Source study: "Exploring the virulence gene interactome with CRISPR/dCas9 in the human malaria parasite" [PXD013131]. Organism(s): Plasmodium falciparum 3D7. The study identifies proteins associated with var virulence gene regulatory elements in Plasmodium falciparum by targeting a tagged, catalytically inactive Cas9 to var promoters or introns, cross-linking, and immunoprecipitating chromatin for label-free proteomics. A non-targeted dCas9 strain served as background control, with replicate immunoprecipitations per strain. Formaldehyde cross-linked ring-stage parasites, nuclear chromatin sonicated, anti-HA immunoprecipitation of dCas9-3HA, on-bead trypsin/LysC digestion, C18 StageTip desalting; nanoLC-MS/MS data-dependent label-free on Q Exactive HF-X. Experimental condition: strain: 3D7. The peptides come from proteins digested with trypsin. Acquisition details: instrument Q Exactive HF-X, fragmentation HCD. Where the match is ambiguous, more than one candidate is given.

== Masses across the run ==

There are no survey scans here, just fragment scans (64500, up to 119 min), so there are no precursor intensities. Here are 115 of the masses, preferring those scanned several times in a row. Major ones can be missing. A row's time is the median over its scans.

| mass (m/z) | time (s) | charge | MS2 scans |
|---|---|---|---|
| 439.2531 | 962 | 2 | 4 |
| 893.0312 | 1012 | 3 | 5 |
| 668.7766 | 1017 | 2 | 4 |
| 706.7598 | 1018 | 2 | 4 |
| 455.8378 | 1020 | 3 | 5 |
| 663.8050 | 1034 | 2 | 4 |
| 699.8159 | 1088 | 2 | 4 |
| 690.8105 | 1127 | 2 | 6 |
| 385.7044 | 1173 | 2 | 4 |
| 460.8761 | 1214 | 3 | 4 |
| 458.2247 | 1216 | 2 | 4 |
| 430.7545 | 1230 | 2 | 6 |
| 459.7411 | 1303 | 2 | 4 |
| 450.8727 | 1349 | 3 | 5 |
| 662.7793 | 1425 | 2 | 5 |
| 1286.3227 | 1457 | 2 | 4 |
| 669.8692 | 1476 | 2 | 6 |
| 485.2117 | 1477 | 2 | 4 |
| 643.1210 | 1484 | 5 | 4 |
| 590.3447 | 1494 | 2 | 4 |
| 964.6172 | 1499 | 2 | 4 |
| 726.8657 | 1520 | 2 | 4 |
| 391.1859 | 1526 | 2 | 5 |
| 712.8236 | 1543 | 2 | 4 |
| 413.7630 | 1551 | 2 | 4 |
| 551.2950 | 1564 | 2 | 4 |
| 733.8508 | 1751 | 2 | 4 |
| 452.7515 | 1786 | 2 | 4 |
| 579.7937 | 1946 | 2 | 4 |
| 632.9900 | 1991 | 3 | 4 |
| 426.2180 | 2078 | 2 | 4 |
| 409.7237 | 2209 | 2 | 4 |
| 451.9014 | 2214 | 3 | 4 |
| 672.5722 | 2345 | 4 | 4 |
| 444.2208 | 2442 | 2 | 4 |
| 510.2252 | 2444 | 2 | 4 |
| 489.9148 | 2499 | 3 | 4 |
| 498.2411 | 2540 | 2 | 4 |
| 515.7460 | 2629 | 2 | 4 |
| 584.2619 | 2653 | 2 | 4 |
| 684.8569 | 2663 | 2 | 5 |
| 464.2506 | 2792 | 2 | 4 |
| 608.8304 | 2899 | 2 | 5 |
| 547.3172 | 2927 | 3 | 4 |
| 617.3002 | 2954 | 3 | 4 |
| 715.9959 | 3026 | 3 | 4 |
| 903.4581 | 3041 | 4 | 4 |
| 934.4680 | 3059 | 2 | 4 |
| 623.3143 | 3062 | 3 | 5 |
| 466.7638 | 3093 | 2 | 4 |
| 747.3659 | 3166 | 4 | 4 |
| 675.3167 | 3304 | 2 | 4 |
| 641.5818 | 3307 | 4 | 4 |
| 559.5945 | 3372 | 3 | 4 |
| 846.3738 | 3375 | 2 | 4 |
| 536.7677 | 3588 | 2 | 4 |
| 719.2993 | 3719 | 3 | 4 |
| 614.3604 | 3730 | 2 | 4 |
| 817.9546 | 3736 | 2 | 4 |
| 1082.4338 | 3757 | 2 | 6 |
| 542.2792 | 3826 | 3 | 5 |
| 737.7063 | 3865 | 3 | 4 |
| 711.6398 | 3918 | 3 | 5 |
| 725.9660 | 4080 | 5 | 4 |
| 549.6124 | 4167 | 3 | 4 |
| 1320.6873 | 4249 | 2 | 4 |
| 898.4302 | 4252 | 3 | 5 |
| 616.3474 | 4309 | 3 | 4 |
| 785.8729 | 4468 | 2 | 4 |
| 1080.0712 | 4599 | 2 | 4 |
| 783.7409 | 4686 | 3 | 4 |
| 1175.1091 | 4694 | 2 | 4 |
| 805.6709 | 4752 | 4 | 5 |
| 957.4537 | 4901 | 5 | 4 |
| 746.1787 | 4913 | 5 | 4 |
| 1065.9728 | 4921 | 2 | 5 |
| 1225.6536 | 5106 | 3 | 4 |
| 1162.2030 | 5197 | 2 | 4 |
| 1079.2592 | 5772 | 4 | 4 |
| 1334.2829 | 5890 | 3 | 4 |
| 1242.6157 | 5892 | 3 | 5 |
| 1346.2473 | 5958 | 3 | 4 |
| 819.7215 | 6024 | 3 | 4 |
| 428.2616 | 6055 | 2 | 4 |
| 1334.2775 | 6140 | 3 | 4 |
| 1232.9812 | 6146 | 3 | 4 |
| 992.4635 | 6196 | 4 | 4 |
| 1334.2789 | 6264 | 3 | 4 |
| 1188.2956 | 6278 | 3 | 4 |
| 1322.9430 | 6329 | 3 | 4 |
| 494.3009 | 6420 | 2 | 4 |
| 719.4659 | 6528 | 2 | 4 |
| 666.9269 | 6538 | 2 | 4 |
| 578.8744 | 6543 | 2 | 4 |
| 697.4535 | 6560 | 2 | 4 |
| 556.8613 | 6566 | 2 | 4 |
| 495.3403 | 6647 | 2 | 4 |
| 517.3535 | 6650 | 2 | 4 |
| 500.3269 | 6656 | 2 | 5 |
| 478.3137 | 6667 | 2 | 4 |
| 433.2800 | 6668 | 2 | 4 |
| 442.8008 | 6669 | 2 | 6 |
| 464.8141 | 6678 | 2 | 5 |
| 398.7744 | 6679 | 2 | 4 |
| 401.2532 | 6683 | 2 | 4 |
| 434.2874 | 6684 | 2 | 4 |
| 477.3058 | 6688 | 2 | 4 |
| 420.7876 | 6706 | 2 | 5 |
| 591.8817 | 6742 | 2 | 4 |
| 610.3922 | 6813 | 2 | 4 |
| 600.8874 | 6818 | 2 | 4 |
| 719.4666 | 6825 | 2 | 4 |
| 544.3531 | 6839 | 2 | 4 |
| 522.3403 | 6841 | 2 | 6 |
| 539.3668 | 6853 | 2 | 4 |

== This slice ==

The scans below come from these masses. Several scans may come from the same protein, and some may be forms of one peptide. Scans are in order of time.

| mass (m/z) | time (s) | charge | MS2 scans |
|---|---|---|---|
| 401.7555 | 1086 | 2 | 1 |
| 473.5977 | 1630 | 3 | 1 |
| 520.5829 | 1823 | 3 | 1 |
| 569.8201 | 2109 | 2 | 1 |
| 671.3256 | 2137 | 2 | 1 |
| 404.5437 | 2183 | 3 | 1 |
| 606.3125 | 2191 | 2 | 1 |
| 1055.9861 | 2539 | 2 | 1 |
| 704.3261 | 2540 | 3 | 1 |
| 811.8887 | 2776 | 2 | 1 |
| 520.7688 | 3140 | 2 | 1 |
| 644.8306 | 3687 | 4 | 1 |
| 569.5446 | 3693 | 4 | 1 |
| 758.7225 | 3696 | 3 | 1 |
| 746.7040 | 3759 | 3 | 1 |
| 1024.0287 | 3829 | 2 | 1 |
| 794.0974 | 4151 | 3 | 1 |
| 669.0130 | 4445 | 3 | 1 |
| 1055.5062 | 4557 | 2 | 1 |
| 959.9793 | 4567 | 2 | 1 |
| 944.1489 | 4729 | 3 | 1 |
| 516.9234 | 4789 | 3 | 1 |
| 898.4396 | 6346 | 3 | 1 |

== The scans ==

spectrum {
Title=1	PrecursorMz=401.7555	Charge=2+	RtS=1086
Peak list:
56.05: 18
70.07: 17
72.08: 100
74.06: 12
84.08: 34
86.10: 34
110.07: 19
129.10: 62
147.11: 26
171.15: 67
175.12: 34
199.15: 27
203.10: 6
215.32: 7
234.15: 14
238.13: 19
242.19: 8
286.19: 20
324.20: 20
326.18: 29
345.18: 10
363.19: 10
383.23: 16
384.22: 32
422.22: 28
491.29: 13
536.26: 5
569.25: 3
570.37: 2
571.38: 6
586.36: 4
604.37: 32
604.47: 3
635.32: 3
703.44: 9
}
Proposed peptide: VVIKESK - 99%
Marked peaks: 72.08: Imm-V; 171.15: a(2); 129.10: y(1)-18; 84.08: Imm-K-17; 86.10: Imm-L/I; 604.37: y(5); 199.15: b(2); 147.11: y(1); 234.15: y(2); 491.29: y(4); 345.18: y(3)-18; 363.19: y(3); 703.44: y(6); 242.19: IK internal; 586.36: y(5)-18

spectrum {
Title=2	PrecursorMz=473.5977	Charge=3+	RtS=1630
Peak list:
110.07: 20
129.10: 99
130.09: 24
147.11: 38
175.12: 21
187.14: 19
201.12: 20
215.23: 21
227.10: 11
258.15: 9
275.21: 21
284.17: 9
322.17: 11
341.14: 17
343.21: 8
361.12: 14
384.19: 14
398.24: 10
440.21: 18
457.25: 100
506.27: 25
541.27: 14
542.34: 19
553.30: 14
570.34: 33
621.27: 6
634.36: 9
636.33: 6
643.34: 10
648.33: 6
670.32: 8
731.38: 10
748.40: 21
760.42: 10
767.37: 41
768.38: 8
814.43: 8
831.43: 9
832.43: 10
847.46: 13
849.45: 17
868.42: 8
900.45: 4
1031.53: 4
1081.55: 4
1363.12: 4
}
Proposed peptide: RVSNITNDMIKK - 99%
Marked peaks: 457.25: b(4); 129.10: y(1)-18; 147.11: y(1); 570.34: b(5); 130.09: y(1)-17; 748.40: y(6); 275.21: y(2); 542.34: a(5); 849.45: y(7); 361.12: NDM internal; 832.43: y(7)-17; 731.38: y(6)-17; 634.36: y(5); 343.21: b(3); 900.45: b(8)

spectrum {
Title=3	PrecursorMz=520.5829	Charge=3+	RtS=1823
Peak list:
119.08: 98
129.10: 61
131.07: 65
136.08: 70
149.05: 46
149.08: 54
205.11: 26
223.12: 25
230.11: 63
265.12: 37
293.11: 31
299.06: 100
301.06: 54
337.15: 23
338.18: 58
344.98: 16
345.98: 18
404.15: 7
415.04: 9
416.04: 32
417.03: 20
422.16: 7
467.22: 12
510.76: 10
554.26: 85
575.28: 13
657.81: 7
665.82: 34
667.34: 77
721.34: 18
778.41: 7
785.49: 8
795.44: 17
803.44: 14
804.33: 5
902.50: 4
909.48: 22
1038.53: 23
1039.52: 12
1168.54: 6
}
Proposed peptide: TQYEENKLSEYR - 99%
Marked peaks: 554.26: y(4); 667.34: y(5); 136.08: Imm-Y; 230.11: b(2); 338.18: y(2); 665.82: y(10)^2+; 1038.53: y(8); 909.48: y(7); 721.34: y(11)-17^2+; 795.44: y(6); 575.28: y(9)-18^2+; 467.22: y(3); 510.76: y(8)-18^2+; 422.16: YEE internal; 778.41: y(6)-17; 404.15: YEE-18 internal

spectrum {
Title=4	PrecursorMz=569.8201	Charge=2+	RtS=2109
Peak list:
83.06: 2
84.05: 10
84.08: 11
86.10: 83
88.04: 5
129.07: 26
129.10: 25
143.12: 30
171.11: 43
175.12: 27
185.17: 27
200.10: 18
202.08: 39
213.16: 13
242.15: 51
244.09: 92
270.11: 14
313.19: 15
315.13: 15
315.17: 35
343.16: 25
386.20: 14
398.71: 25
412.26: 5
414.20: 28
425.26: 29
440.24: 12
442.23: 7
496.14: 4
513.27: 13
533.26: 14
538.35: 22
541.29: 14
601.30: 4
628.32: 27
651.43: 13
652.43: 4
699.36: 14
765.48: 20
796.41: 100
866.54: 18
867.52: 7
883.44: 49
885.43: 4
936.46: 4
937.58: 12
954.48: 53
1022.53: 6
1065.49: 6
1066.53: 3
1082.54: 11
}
Proposed peptide: SNATNLIHIR - 99%
Marked peaks: 86.10: Imm-L/I; 202.08: b(2); 425.26: y(3); 175.12: y(1); 538.35: y(4); 765.48: y(6); 651.43: y(5); 601.30: b(6)

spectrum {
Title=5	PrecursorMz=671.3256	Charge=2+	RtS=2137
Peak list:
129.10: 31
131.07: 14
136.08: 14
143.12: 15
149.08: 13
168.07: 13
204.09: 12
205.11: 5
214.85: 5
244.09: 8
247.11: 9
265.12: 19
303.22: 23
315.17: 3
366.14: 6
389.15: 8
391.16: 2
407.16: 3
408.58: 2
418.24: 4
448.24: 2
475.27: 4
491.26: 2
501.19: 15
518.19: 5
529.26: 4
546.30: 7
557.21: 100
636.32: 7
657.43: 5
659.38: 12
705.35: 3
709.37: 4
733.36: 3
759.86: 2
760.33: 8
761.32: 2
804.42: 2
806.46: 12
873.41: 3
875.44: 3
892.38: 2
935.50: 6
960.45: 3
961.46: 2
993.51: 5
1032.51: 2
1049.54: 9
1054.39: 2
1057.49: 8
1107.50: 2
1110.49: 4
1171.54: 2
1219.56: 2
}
Proposed peptide: EYNEFLQDKR - 99%
Marked peaks: 303.22: y(2); 265.12: a(2); 136.08: Imm-Y; 806.46: y(6); 659.38: y(5); 1049.54: y(8); 389.15: b(3)-18; 546.30: y(4); 935.50: y(7); 518.19: b(4)-18; 418.24: y(3); 407.16: b(3); 391.16: NEF internal; 1032.51: y(8)-17

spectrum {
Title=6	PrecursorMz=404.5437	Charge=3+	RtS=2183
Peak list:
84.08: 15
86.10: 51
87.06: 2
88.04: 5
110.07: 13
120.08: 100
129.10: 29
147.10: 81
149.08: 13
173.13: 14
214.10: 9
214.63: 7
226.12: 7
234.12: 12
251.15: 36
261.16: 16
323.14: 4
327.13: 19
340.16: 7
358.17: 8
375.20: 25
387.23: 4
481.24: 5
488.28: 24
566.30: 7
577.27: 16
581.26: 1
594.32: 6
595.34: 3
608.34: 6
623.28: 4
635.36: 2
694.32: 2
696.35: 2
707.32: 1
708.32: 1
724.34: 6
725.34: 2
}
Proposed peptide: IHPNDFLNNK - 99%
Marked peaks: 120.08: Imm-F; 86.10: Imm-L/I; 251.15: b(2); 129.10: y(1)-18; 375.20: y(3); 488.28: y(4); 327.13: PND internal; 261.16: y(2); 577.27: b(5); 84.08: Imm-K-17; 110.07: Imm-H; 358.17: y(3)-17; 724.34: b(6); 481.24: y(8)^2+; 88.04: Imm-D; 696.35: a(6); 87.06: Imm-N; 635.36: y(5); 707.32: b(6)-17

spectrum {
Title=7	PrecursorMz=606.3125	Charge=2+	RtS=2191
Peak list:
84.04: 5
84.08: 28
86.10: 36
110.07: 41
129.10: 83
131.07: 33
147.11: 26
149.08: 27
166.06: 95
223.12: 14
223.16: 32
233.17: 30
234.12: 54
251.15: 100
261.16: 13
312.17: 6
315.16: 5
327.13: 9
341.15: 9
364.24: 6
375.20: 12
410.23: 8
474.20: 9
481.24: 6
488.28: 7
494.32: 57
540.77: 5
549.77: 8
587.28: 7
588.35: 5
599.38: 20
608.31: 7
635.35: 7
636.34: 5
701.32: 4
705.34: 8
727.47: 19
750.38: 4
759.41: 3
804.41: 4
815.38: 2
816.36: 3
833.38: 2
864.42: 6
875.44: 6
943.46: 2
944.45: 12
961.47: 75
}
Same neutral mass as scan 6, at another charge and at about the same time. The peaks in common include that scan's b(2), y(2), y(3), y(4), y(5) and y(8)^2+.
Proposed peptide: IHPNDFLNNK - 99%
Marked peaks: 251.15: b(2); 129.10: y(1)-18; 961.47: y(8); 110.07: Imm-H; 86.10: Imm-L/I; 223.16: a(2); 84.08: Imm-K-17; 147.11: y(1); 261.16: y(2); 944.45: y(8)-17; 375.20: y(3); 327.13: PND internal; 474.20: PNDF internal; 549.77: y(9)^2+; 635.35: y(5); 587.28: PNDFL internal; 488.28: y(4); 864.42: y(7); 481.24: y(8)^2+; 540.77: y(9)-18^2+; 750.38: y(6); 943.46: y(8)-18

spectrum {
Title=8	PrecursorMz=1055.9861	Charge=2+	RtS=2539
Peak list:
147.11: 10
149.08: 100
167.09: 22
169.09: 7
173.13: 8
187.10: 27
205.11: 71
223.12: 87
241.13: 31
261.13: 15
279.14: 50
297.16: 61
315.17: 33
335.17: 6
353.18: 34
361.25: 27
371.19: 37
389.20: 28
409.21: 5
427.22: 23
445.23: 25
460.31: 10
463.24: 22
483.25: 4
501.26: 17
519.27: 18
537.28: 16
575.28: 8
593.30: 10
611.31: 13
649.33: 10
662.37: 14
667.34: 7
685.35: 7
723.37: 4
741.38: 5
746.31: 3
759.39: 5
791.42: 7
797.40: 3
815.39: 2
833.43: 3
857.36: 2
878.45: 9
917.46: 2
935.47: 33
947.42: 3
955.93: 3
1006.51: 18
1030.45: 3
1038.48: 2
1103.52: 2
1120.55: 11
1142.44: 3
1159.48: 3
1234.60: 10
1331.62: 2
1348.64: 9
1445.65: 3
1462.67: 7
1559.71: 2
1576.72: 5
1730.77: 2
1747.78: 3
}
Proposed peptide: SLYGNNNNNNAGSESDVTLK - 99%
Marked peaks: 935.47: y(9); 361.25: y(3); 1006.51: y(10); 662.37: y(6); 1120.55: y(11); 460.31: y(4); 147.11: y(1); 1234.60: y(12); 1348.64: y(13); 878.45: y(8); 173.13: a(2); 791.42: y(7); 1462.67: y(14); 1576.72: y(15); 947.42: y(18)-17^2+; 955.93: y(18)^2+; 1159.48: b(11)-17; 1747.78: y(17); 1445.65: y(14)-17; 746.31: b(7)-17; 917.46: y(9)-18; 1103.52: y(11)-17; 1730.77: y(17)-17; 1559.71: y(15)-17

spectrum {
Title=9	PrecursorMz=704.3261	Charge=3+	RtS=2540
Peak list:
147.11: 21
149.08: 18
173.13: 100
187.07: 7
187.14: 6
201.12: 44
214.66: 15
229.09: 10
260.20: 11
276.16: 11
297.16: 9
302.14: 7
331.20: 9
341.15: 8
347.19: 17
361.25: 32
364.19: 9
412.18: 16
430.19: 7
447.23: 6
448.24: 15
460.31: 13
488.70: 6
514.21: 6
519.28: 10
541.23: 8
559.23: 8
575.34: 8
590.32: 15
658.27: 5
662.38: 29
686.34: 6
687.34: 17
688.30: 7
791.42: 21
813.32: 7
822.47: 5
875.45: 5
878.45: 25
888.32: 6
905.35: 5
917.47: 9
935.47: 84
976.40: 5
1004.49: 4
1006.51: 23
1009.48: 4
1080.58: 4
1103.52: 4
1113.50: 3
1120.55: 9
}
The same neutral mass as scan 8, in a different charge state and at about the same time. Recurring here: that scan's y(3), y(4), y(6), y(7), y(8), y(9), y(10) and y(11).
Proposed peptide: SLYGNNNNNNAGSESDVTLK - 99%
Marked peaks: 173.13: a(2); 935.47: y(9); 201.12: b(2); 361.25: y(3); 662.38: y(6); 878.45: y(8); 1006.51: y(10); 791.42: y(7); 147.11: y(1); 460.31: y(4); 260.20: y(2); 229.09: NN internal; 364.19: b(3); 1120.55: y(11); 575.34: y(5); 302.14: SDV internal; 1103.52: y(11)-17

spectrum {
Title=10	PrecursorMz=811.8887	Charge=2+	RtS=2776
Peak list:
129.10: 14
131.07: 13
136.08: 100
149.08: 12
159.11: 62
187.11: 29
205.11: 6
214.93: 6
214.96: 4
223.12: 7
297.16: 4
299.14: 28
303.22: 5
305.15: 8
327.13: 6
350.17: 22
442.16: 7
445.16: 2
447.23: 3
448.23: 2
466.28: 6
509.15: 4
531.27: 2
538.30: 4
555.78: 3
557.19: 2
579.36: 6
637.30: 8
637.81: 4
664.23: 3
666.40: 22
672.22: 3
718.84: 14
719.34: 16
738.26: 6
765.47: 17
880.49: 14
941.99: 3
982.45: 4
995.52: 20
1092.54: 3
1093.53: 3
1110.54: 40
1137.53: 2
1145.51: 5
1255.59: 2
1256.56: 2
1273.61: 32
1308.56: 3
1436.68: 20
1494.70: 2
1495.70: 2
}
Proposed peptide: SVYYDDDVSLYRK - 99%
Marked peaks: 136.08: Imm-Y; 159.11: a(2); 1110.54: y(9); 1273.61: y(10); 187.11: b(2); 299.14: YY-28 internal; 666.40: y(5); 350.17: b(3); 1436.68: y(11); 995.52: y(8); 765.47: y(6); 719.34: y(11)^2+ iso1; 129.10: y(1)-18; 718.84: y(11)^2+; 880.49: y(7); 442.16: YYD internal; 327.13: YY internal; 579.36: y(4); 466.28: y(3); 303.22: y(2); 509.15: YDDD internal; 1093.53: y(9)-17; 1092.54: y(9)-18; 555.78: y(9)^2+; 557.19: YYDD internal; 1255.59: y(10)-18; 445.16: DDDV internal

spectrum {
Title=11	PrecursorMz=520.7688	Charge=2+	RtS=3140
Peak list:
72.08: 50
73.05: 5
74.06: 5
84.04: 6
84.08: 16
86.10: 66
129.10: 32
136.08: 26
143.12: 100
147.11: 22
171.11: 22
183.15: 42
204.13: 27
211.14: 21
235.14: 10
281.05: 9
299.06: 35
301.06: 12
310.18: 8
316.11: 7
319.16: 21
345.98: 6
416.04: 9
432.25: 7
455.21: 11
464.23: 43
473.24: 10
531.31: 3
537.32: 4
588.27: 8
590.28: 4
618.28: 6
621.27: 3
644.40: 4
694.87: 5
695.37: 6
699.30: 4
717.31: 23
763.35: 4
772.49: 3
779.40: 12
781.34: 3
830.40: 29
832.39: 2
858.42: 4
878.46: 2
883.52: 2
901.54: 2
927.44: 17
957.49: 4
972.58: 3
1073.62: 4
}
Proposed peptide: LPLEDYYK - 99%
Marked peaks: 86.10: Imm-L/I; 464.23: y(7)^2+; 183.15: a(2); 129.10: y(1)-18; 830.40: y(6); 136.08: Imm-Y; 717.31: y(5); 147.11: y(1); 211.14: b(2); 927.44: y(7); 84.08: Imm-K-17; 455.21: PLED internal; 473.24: y(3); 310.18: y(2); 588.27: y(4); 84.04: Imm-E-18; 618.28: PLEDY internal; 699.30: y(5)-18; 781.34: PLEDYY internal

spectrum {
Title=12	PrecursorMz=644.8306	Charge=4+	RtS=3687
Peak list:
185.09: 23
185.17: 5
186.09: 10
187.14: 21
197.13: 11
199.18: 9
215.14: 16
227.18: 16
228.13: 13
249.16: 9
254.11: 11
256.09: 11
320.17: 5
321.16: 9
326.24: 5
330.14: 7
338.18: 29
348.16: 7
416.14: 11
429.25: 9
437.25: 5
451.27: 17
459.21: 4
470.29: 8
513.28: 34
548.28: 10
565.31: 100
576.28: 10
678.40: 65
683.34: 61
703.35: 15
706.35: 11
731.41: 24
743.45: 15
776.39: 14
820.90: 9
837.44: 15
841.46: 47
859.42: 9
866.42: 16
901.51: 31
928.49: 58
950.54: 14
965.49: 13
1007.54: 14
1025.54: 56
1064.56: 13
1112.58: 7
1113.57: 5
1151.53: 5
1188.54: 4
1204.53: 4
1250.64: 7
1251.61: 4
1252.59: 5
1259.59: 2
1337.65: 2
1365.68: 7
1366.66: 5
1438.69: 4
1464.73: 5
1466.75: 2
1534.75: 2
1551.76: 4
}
Proposed peptide: ITEDKHLINADDVSPSYINLYR - 99%
Marked peaks: 565.31: y(4); 678.40: y(5); 683.34: b(12)^2+; 928.49: y(7); 1025.54: y(8); 841.46: y(6); 513.28: y(8)^2+; 338.18: y(2); 185.09: SP internal; 187.14: a(2); 451.27: y(3); 227.18: LI internal; 215.14: b(2); 837.44: b(7); 950.54: b(8); 1007.54: y(8)-18; 776.39: b(14)^2+; 228.13: IN internal; 416.14: NADD internal; 706.35: b(6)-18; 197.13: b(2)-18; 548.28: y(4)-17; 186.09: NA internal; 199.18: LI-28 internal; 321.16: y(2)-17; 859.42: b(16)-18^2+; 330.14: PSY-18 internal; 348.16: PSY internal; 1365.68: b(12); 1250.64: b(11); 1112.58: y(9); 1464.73: b(13); 459.21: b(4); 1551.76: b(14); 1534.75: b(14)-17

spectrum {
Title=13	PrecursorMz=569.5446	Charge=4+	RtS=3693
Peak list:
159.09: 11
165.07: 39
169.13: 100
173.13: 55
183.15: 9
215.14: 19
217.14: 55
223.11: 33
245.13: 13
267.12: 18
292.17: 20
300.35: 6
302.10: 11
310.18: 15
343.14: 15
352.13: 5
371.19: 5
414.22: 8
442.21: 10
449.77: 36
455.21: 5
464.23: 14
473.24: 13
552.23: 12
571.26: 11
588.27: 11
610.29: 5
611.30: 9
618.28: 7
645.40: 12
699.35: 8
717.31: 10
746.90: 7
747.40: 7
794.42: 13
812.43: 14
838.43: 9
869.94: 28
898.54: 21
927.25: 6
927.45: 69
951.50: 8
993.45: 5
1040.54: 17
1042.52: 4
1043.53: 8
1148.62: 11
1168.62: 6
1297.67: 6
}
Proposed peptide: LMYKPMNVEKLPLEDYYK with an M+1 precursor - 99%
Marked peaks: 927.45: y(7); 217.14: a(2); 869.94: y(14)^2+; 292.17: y(2)-18; 1040.54: y(8); 343.14: PMN internal; 310.18: y(2); 464.23: y(7)^2+; 473.24: y(3); 245.13: b(2); 588.27: y(4); 571.26: PMNVE internal; 442.21: PMNV internal; 717.31: y(5); 699.35: PMNVEK internal; 618.28: PLEDY internal; 1297.67: y(10); 1168.62: y(9); 455.21: PLED internal

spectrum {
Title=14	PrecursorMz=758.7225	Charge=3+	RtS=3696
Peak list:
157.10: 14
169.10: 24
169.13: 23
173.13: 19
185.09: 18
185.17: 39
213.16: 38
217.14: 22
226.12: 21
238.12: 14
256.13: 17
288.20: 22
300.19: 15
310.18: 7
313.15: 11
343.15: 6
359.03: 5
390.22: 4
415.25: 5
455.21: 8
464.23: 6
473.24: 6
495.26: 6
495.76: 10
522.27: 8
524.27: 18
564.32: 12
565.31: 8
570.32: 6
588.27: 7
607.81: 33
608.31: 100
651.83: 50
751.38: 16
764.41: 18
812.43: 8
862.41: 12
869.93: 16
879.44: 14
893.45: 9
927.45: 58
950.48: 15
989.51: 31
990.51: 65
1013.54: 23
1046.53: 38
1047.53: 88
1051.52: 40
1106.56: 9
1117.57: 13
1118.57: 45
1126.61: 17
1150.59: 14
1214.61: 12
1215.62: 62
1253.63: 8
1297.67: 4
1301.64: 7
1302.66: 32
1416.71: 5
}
Relative to scan 11, this peptide measures about 1233.62 Da heavier. Shared peaks include that scan's y(2), y(3), y(4), y(7) and y(7)^2+.
Proposed peptide: LMYKPMNVEKLPLEDYYK - 90%
Marked peaks: 927.45: y(7); 217.14: a(2); 869.93: y(14)^2+; 310.18: y(2); 588.27: y(4); 473.24: y(3); 464.23: y(7)^2+; 1297.67: y(10)

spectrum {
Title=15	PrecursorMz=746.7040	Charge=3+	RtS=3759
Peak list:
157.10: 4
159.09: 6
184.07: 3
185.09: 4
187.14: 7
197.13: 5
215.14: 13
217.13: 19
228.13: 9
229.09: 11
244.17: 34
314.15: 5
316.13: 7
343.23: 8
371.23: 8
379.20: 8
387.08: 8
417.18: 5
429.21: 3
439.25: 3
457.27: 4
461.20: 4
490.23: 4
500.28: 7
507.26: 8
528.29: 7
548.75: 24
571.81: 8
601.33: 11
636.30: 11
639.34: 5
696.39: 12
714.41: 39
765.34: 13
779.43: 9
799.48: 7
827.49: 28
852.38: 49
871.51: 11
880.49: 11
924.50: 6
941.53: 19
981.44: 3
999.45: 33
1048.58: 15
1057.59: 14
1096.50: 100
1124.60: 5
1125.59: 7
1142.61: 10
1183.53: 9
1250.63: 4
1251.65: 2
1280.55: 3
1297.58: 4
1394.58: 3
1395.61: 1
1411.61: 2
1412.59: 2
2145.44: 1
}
Proposed peptide: KELETILNNSPFSEEQTMK - 99%
Marked peaks: 1096.50: y(9); 852.38: y(7); 714.41: b(6); 999.45: y(8); 827.49: b(7); 548.75: y(9)^2+; 941.53: b(8); 765.34: y(6); 215.14: TI internal; 696.39: b(6)-18; 636.30: y(5); 601.33: b(5); 229.09: NN internal; 1142.61: b(10); 1183.53: y(10); 228.13: LN internal; 371.23: b(3); 379.20: y(3); 507.26: y(4); 343.23: a(3); 571.81: b(10)^2+; 316.13: NNS internal; 500.28: b(4); 528.29: b(9)^2+; 1125.59: b(10)-17; 187.14: TI-28 internal; 924.50: b(8)-17; 197.13: TI-18 internal; 1124.60: b(10)-18; 490.23: y(4)-17; 185.09: SP internal; 457.27: LETI internal; 461.20: PFSE internal; 1297.58: y(11); 157.10: SP-28 internal; 1280.55: y(11)-17; 981.44: y(8)-18; 429.21: LNNS internal; 1394.58: y(12)-17; 1411.61: y(12)

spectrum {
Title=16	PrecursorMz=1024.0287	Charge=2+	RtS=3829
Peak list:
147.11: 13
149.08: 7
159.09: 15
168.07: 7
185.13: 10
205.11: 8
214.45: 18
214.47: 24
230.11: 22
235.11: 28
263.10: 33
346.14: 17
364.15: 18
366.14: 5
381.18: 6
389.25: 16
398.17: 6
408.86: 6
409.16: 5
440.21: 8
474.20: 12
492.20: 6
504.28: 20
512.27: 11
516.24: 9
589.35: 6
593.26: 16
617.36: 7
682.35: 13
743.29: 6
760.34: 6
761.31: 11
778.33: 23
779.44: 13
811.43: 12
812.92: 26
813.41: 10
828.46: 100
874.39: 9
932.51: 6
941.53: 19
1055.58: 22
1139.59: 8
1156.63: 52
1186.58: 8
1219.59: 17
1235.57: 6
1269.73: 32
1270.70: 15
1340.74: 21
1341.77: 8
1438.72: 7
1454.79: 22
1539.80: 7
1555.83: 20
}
Proposed peptide: DFTQTNALTNLPNLDNKK - 99%
Marked peaks: 828.46: y(7); 1156.63: y(10); 263.10: b(2); 1269.73: y(11); 235.11: a(2); 778.33: b(7); 230.11: TQ internal; 1454.79: y(13); 1055.58: y(9); 1340.74: y(12); 1555.83: y(14); 504.28: y(4); 941.53: y(8); 364.15: b(3); 346.14: b(3)-18; 1219.59: b(11); 389.25: y(3); 593.26: b(5); 682.35: PNLDNK internal; 147.11: y(1); 811.43: y(7)-17; 474.20: b(4)-18; 761.31: b(7)-17; 185.13: AL internal; 874.39: b(8)-17; 1139.59: y(10)-17; 440.21: PNLD internal; 617.36: y(5); 492.20: b(4); 760.34: b(7)-18

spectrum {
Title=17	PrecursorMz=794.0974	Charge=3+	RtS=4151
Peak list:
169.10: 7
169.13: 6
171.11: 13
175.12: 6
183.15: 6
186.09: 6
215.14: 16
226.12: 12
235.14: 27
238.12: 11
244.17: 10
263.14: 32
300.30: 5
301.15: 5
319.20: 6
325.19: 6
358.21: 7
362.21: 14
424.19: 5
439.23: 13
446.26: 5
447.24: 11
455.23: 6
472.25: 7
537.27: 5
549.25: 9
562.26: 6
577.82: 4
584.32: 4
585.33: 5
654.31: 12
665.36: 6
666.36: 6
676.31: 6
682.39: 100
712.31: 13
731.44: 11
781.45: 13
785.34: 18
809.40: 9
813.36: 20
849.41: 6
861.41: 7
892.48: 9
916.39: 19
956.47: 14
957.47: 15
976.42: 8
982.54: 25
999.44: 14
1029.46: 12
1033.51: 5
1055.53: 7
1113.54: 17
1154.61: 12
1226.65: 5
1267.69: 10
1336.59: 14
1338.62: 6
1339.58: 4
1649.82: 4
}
Proposed peptide: VYVLKQPYYLMSNVPLNNPK - 99%
Marked peaks: 682.39: y(6); 263.14: b(2); 235.14: a(2); 982.54: y(9); 362.21: b(3); 439.23: PLNN internal; 781.45: y(7); 226.12: QP internal; 1154.61: b(9); 731.44: b(6); 244.17: y(2); 1267.69: b(10); 358.21: y(3); 472.25: y(4); 455.23: y(4)-17; 665.36: y(6)-17; 325.19: PLN internal; 585.33: y(5); 301.15: SNV internal; 537.27: PYYL internal; 424.19: PYY internal; 1226.65: y(11); 577.82: b(9)^2+; 1649.82: y(14)

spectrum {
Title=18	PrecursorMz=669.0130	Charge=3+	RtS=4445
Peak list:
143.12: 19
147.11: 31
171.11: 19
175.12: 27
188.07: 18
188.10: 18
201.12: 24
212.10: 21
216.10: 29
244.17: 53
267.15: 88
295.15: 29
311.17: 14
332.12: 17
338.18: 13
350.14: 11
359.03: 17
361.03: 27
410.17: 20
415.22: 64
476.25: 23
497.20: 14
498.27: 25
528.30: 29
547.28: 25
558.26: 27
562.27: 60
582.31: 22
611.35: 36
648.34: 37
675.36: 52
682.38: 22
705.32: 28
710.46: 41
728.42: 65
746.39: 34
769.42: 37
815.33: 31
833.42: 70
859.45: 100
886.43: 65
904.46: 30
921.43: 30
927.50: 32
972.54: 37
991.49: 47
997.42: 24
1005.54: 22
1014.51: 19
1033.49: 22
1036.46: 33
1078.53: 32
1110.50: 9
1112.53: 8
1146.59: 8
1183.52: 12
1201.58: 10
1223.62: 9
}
Proposed peptide: NTIKEGNEFLMSILHMK - 99%
Marked peaks: 859.45: y(7); 728.42: y(6); 886.43: b(8); 415.22: y(3); 972.54: y(8); 147.11: y(1); 528.30: y(4); 216.10: b(2); 1033.49: b(9); 188.10: a(2); 311.17: b(3)-18; 1146.59: b(10)

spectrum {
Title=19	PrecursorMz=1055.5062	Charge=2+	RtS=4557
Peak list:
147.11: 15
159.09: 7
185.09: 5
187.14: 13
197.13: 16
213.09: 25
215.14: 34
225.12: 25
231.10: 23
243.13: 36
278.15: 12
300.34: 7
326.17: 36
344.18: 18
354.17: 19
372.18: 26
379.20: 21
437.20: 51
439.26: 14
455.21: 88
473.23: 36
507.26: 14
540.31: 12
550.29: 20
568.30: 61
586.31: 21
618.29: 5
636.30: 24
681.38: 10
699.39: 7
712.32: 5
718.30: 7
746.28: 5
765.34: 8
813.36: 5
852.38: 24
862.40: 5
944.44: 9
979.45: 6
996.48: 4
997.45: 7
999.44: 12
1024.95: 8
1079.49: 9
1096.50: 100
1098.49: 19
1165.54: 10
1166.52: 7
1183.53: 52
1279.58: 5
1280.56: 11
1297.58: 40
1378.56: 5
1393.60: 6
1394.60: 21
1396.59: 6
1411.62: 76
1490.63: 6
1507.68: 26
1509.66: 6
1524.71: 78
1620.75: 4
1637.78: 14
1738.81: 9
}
Against scan 15, the neutral mass is about 128.09 Da lighter. Shared peaks include that scan's y(3), y(4), y(5), y(7), y(9), y(10), y(11) and y(12). Moved by the same mass: scan 15's b(3) to 243.13 (b(2) here), b(4) to 372.18 (b(3) here), b(5) to 473.23 (b(4) here), b(6) to 586.31 (b(5) here), b(7) to 699.39 (b(6) here).
Proposed peptide: ELETILNNSPFSEEQTMK - 99%
Marked peaks: 1096.50: y(9); 455.21: b(4)-18; 1524.71: y(13); 1411.62: y(12); 568.30: b(5)-18; 1183.53: y(10); 1297.58: y(11); 243.13: b(2); 473.23: b(4); 215.14: a(2); 1507.68: y(13)-17; 372.18: b(3); 213.09: ET-18 internal; 225.12: b(2)-18; 852.38: y(7); 636.30: y(5); 231.10: ET internal; 1394.60: y(12)-17; 379.20: y(3); 586.31: b(5); 354.17: b(3)-18; 344.18: a(3); 147.11: y(1); 507.26: y(4); 1637.78: y(14); 278.15: y(2); 1280.56: y(11)-17; 681.38: b(6)-18; 1079.49: y(9)-17; 699.39: b(6); 1166.52: y(10)-17; 1393.60: y(12)-18; 618.29: y(5)-18; 185.09: SP internal; 1279.58: y(11)-18; 1620.75: y(14)-17

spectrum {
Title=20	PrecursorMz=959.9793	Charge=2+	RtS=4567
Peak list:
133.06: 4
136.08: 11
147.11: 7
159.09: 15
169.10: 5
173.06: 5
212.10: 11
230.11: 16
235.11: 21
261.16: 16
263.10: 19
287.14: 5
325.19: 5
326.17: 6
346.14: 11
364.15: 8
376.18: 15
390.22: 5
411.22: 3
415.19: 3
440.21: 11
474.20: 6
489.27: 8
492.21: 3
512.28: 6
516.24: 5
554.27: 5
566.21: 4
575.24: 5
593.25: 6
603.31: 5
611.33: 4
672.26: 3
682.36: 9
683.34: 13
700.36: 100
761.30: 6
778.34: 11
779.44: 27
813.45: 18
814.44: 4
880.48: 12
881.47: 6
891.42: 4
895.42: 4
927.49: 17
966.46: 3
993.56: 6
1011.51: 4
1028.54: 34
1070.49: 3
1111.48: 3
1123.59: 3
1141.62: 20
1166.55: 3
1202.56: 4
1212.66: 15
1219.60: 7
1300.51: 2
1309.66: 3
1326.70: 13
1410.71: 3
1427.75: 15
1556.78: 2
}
Compared with scan 16, the neutral mass is about 128.10 Da lighter. The peaks in common include scan 16's b(2), b(3), b(4), b(5), b(7), b(11) and y(1). Moved by the same mass: that scan's y(3) to 261.16 (y(2) here), y(4) to 376.18 (y(3) here), y(5) to 489.27 (y(4) here), y(7) to 700.36 (y(6) here), y(8) to 813.45 (y(7) here).
Proposed peptide: DFTQTNALTNLPNLDNK - 99%
Marked peaks: 700.36: y(6); 1028.54: y(9); 235.11: a(2); 1141.62: y(10); 263.10: b(2); 813.45: y(7); 927.49: y(8); 261.16: y(2); 230.11: TQ internal; 1427.75: y(13); 1212.66: y(11); 376.18: y(3); 1326.70: y(12); 683.34: y(6)-17; 212.10: PN internal; 346.14: b(3)-18; 440.21: PNLD internal; 778.34: b(7); 682.36: y(6)-18; 489.27: y(4); 364.15: b(3); 1219.60: b(11); 147.11: y(1); 593.25: b(5); 474.20: b(4)-18; 603.31: y(5); 575.24: b(5)-18; 325.19: NLP internal; 287.14: TNA internal; 1011.51: y(9)-17; 1202.56: b(11)-17; 891.42: b(8); 415.19: QTNA internal; 1309.66: y(12)-17; 1410.71: y(13)-17; 492.21: b(4)

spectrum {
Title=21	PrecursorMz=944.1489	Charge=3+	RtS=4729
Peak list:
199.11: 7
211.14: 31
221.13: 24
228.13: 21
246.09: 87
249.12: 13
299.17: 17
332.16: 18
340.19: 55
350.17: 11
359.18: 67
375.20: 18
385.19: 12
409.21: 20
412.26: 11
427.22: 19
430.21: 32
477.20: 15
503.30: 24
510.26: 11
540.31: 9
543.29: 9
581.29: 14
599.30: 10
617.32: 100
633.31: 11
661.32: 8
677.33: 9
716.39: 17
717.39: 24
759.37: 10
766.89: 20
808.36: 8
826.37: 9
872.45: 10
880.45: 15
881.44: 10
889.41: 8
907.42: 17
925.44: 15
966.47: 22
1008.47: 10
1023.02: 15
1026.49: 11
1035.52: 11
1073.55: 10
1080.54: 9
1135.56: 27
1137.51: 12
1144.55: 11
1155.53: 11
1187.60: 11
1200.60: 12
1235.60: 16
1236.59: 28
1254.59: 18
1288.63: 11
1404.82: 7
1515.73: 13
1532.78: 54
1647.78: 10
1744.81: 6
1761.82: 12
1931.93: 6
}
Proposed peptide: MNLAIQNLGINDPFTNENIVDKGNGK with an M+1 precursor - 90%; or MNLAIQN(+0.98)LGINDPFTNENIVDKGNGK - 5%
Either deamidation, or the instrument picked a heavier isotope.
Marked peaks (best match): 246.09: b(2); 359.18: b(3); 1532.78: y(14); 430.21: b(4); 1135.56: y(21)-17^2+; 503.30: y(5); 717.39: y(7); 221.13: FT-28 internal; 966.47: y(18)^2+; 228.13: NL internal; 766.89: y(14)^2+; 375.20: y(4); 299.17: NLA internal; 1023.02: y(19)^2+; 249.12: FT internal; 1515.73: y(14)-17; 1761.82: y(16); 1200.60: y(22)^2+; 1288.63: y(12); 412.26: NLAI internal; 1187.60: y(11); 1647.78: y(15); 881.44: y(16)^2+; 1073.55: y(10); 543.29: b(5); 1931.93: y(18); 1744.81: y(16)-17

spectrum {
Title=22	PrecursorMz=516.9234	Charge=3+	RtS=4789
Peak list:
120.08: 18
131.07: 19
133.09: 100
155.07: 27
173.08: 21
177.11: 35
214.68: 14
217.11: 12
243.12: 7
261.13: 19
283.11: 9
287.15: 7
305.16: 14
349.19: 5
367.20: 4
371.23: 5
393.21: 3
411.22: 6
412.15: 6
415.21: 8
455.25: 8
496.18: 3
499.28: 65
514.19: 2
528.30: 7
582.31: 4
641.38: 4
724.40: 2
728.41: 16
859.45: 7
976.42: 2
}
Relative to scan 18, this peptide measures about 456.27 Da lighter. Shared peaks include that scan's y(3), y(4), y(6) and y(7).
Proposed peptide: EGNEFLMSILHMK - 90%
Marked peaks: 120.08: Imm-F; 728.41: y(6); 283.11: b(3)-18; 415.21: y(3); 528.30: y(4); 859.45: y(7); 412.15: b(4)-18; 641.38: y(5)

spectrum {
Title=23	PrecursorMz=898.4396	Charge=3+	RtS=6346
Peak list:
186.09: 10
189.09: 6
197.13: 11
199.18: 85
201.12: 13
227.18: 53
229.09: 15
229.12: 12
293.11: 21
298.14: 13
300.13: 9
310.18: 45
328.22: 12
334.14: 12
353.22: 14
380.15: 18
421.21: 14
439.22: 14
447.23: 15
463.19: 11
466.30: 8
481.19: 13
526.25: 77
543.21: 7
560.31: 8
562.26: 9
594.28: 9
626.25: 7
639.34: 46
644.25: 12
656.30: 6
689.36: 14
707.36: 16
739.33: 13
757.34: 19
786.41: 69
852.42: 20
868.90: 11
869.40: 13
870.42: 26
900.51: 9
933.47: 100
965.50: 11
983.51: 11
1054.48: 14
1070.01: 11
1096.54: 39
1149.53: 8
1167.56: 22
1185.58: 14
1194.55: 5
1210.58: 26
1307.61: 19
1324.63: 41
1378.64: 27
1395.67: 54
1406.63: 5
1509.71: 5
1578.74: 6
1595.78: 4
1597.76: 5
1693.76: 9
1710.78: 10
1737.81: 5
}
Proposed peptide: LLTSYEYIDSIANNYFFLSEYK - 99%
Marked peaks: 933.47: y(7); 199.18: a(2); 526.25: y(4); 786.41: y(6); 1395.67: y(11); 227.18: b(2); 639.34: y(5); 310.18: y(2); 1324.63: y(10); 1096.54: y(8); 1378.64: y(11)-17; 870.42: b(7); 1210.58: y(9); 1167.56: b(10)-18; 293.11: YE internal; 852.42: b(7)-18; 1307.61: y(10)-17; 380.15: SYE internal; 707.36: b(6); 229.09: NN internal; 421.21: y(3)-18; 1185.58: b(10); 439.22: y(3); 689.36: b(6)-18; 201.12: SI internal; 481.19: TSYE internal; 229.12: ID internal; 328.22: b(3); 965.50: b(8)-18; 983.51: b(8); 186.09: AN internal; 1710.78: y(14); 300.13: ANN internal; 1693.76: y(14)-17; 560.31: b(5)-18; 543.21: SYEY internal; 1578.74: y(13)-17; 189.09: TS internal; 1597.76: b(14); 1595.78: y(13)

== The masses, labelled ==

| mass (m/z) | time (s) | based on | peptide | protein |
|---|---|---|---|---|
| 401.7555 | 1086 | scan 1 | VVIKESK | RhopH2 |
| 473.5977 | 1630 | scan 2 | RVSNITNDMIKK | RhopH2 |
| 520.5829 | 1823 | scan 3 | TQYEENKLSEYR | RhopH2 |
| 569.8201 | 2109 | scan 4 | SNATNLIHIR | Translation initiation factor SUI1, putative (Q8I4Z4) |
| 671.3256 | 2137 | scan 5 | EYNEFLQDKR | RhopH2 |
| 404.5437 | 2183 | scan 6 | IHPNDFLNNK | RhopH2 |
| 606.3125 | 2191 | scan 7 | IHPNDFLNNK | RhopH2 |
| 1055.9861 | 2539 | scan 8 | SLYGNNNNNNAGSESDVTLK | RhopH2 |
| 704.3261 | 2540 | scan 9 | SLYGNNNNNNAGSESDVTLK | RhopH2 |
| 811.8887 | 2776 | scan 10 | SVYYDDDVSLYRK | RhopH2 |
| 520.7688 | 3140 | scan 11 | LPLEDYYK | RhopH2 |
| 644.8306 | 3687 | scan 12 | ITEDKHLINADDVSPSYINLYR | RhopH2 |
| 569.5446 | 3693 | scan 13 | LMYKPMNVEKLPLEDYYK with an M+1 precursor | RhopH2 |
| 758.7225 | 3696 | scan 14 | LMYKPMNVEKLPLEDYYK | RhopH2 |
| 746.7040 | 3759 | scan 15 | KELETILNNSPFSEEQTMK | RhopH2 |
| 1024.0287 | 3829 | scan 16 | DFTQTNALTNLPNLDNKK | RhopH2 |
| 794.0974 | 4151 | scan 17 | VYVLKQPYYLMSNVPLNNPK | RhopH2 |
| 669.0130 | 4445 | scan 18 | NTIKEGNEFLMSILHMK | RhopH2 |
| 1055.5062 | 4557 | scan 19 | ELETILNNSPFSEEQTMK | RhopH2 |
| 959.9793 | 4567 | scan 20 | DFTQTNALTNLPNLDNK | RhopH2 |
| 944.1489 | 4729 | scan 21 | MNLAIQNLGINDPFTNENIVDKGNGK with an M+1 precursor | Translation initiation factor SUI1, putative (Q8I4Z4) |
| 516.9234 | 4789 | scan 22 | EGNEFLMSILHMK | RhopH2 |
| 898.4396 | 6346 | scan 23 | LLTSYEYIDSIANNYFFLSEYK | RhopH2 |

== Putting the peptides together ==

- Scans 1, 2, 3, 5, 6, 7, 8, 9, 10, 11, 12, 13, 14, 15, 16, 17, 18, 19, 20, 22 and 23: 18 peptides of High molecular weight rhoptry protein 2 (RhopH2, C0H571). These scans cover residues 86-122, 412-433, 445-456, 465-494, 644-665, 834-846, 917-934, 995-1004, 1009-1027, 1159-1188 and 1225-1231 of its 1378 residues.
- Scans 4 and 21: 2 peptides of Translation initiation factor SUI1, putative (PF3D7_1243600, Q8I4Z4). These scans cover residues 1-36 of its 115 residues.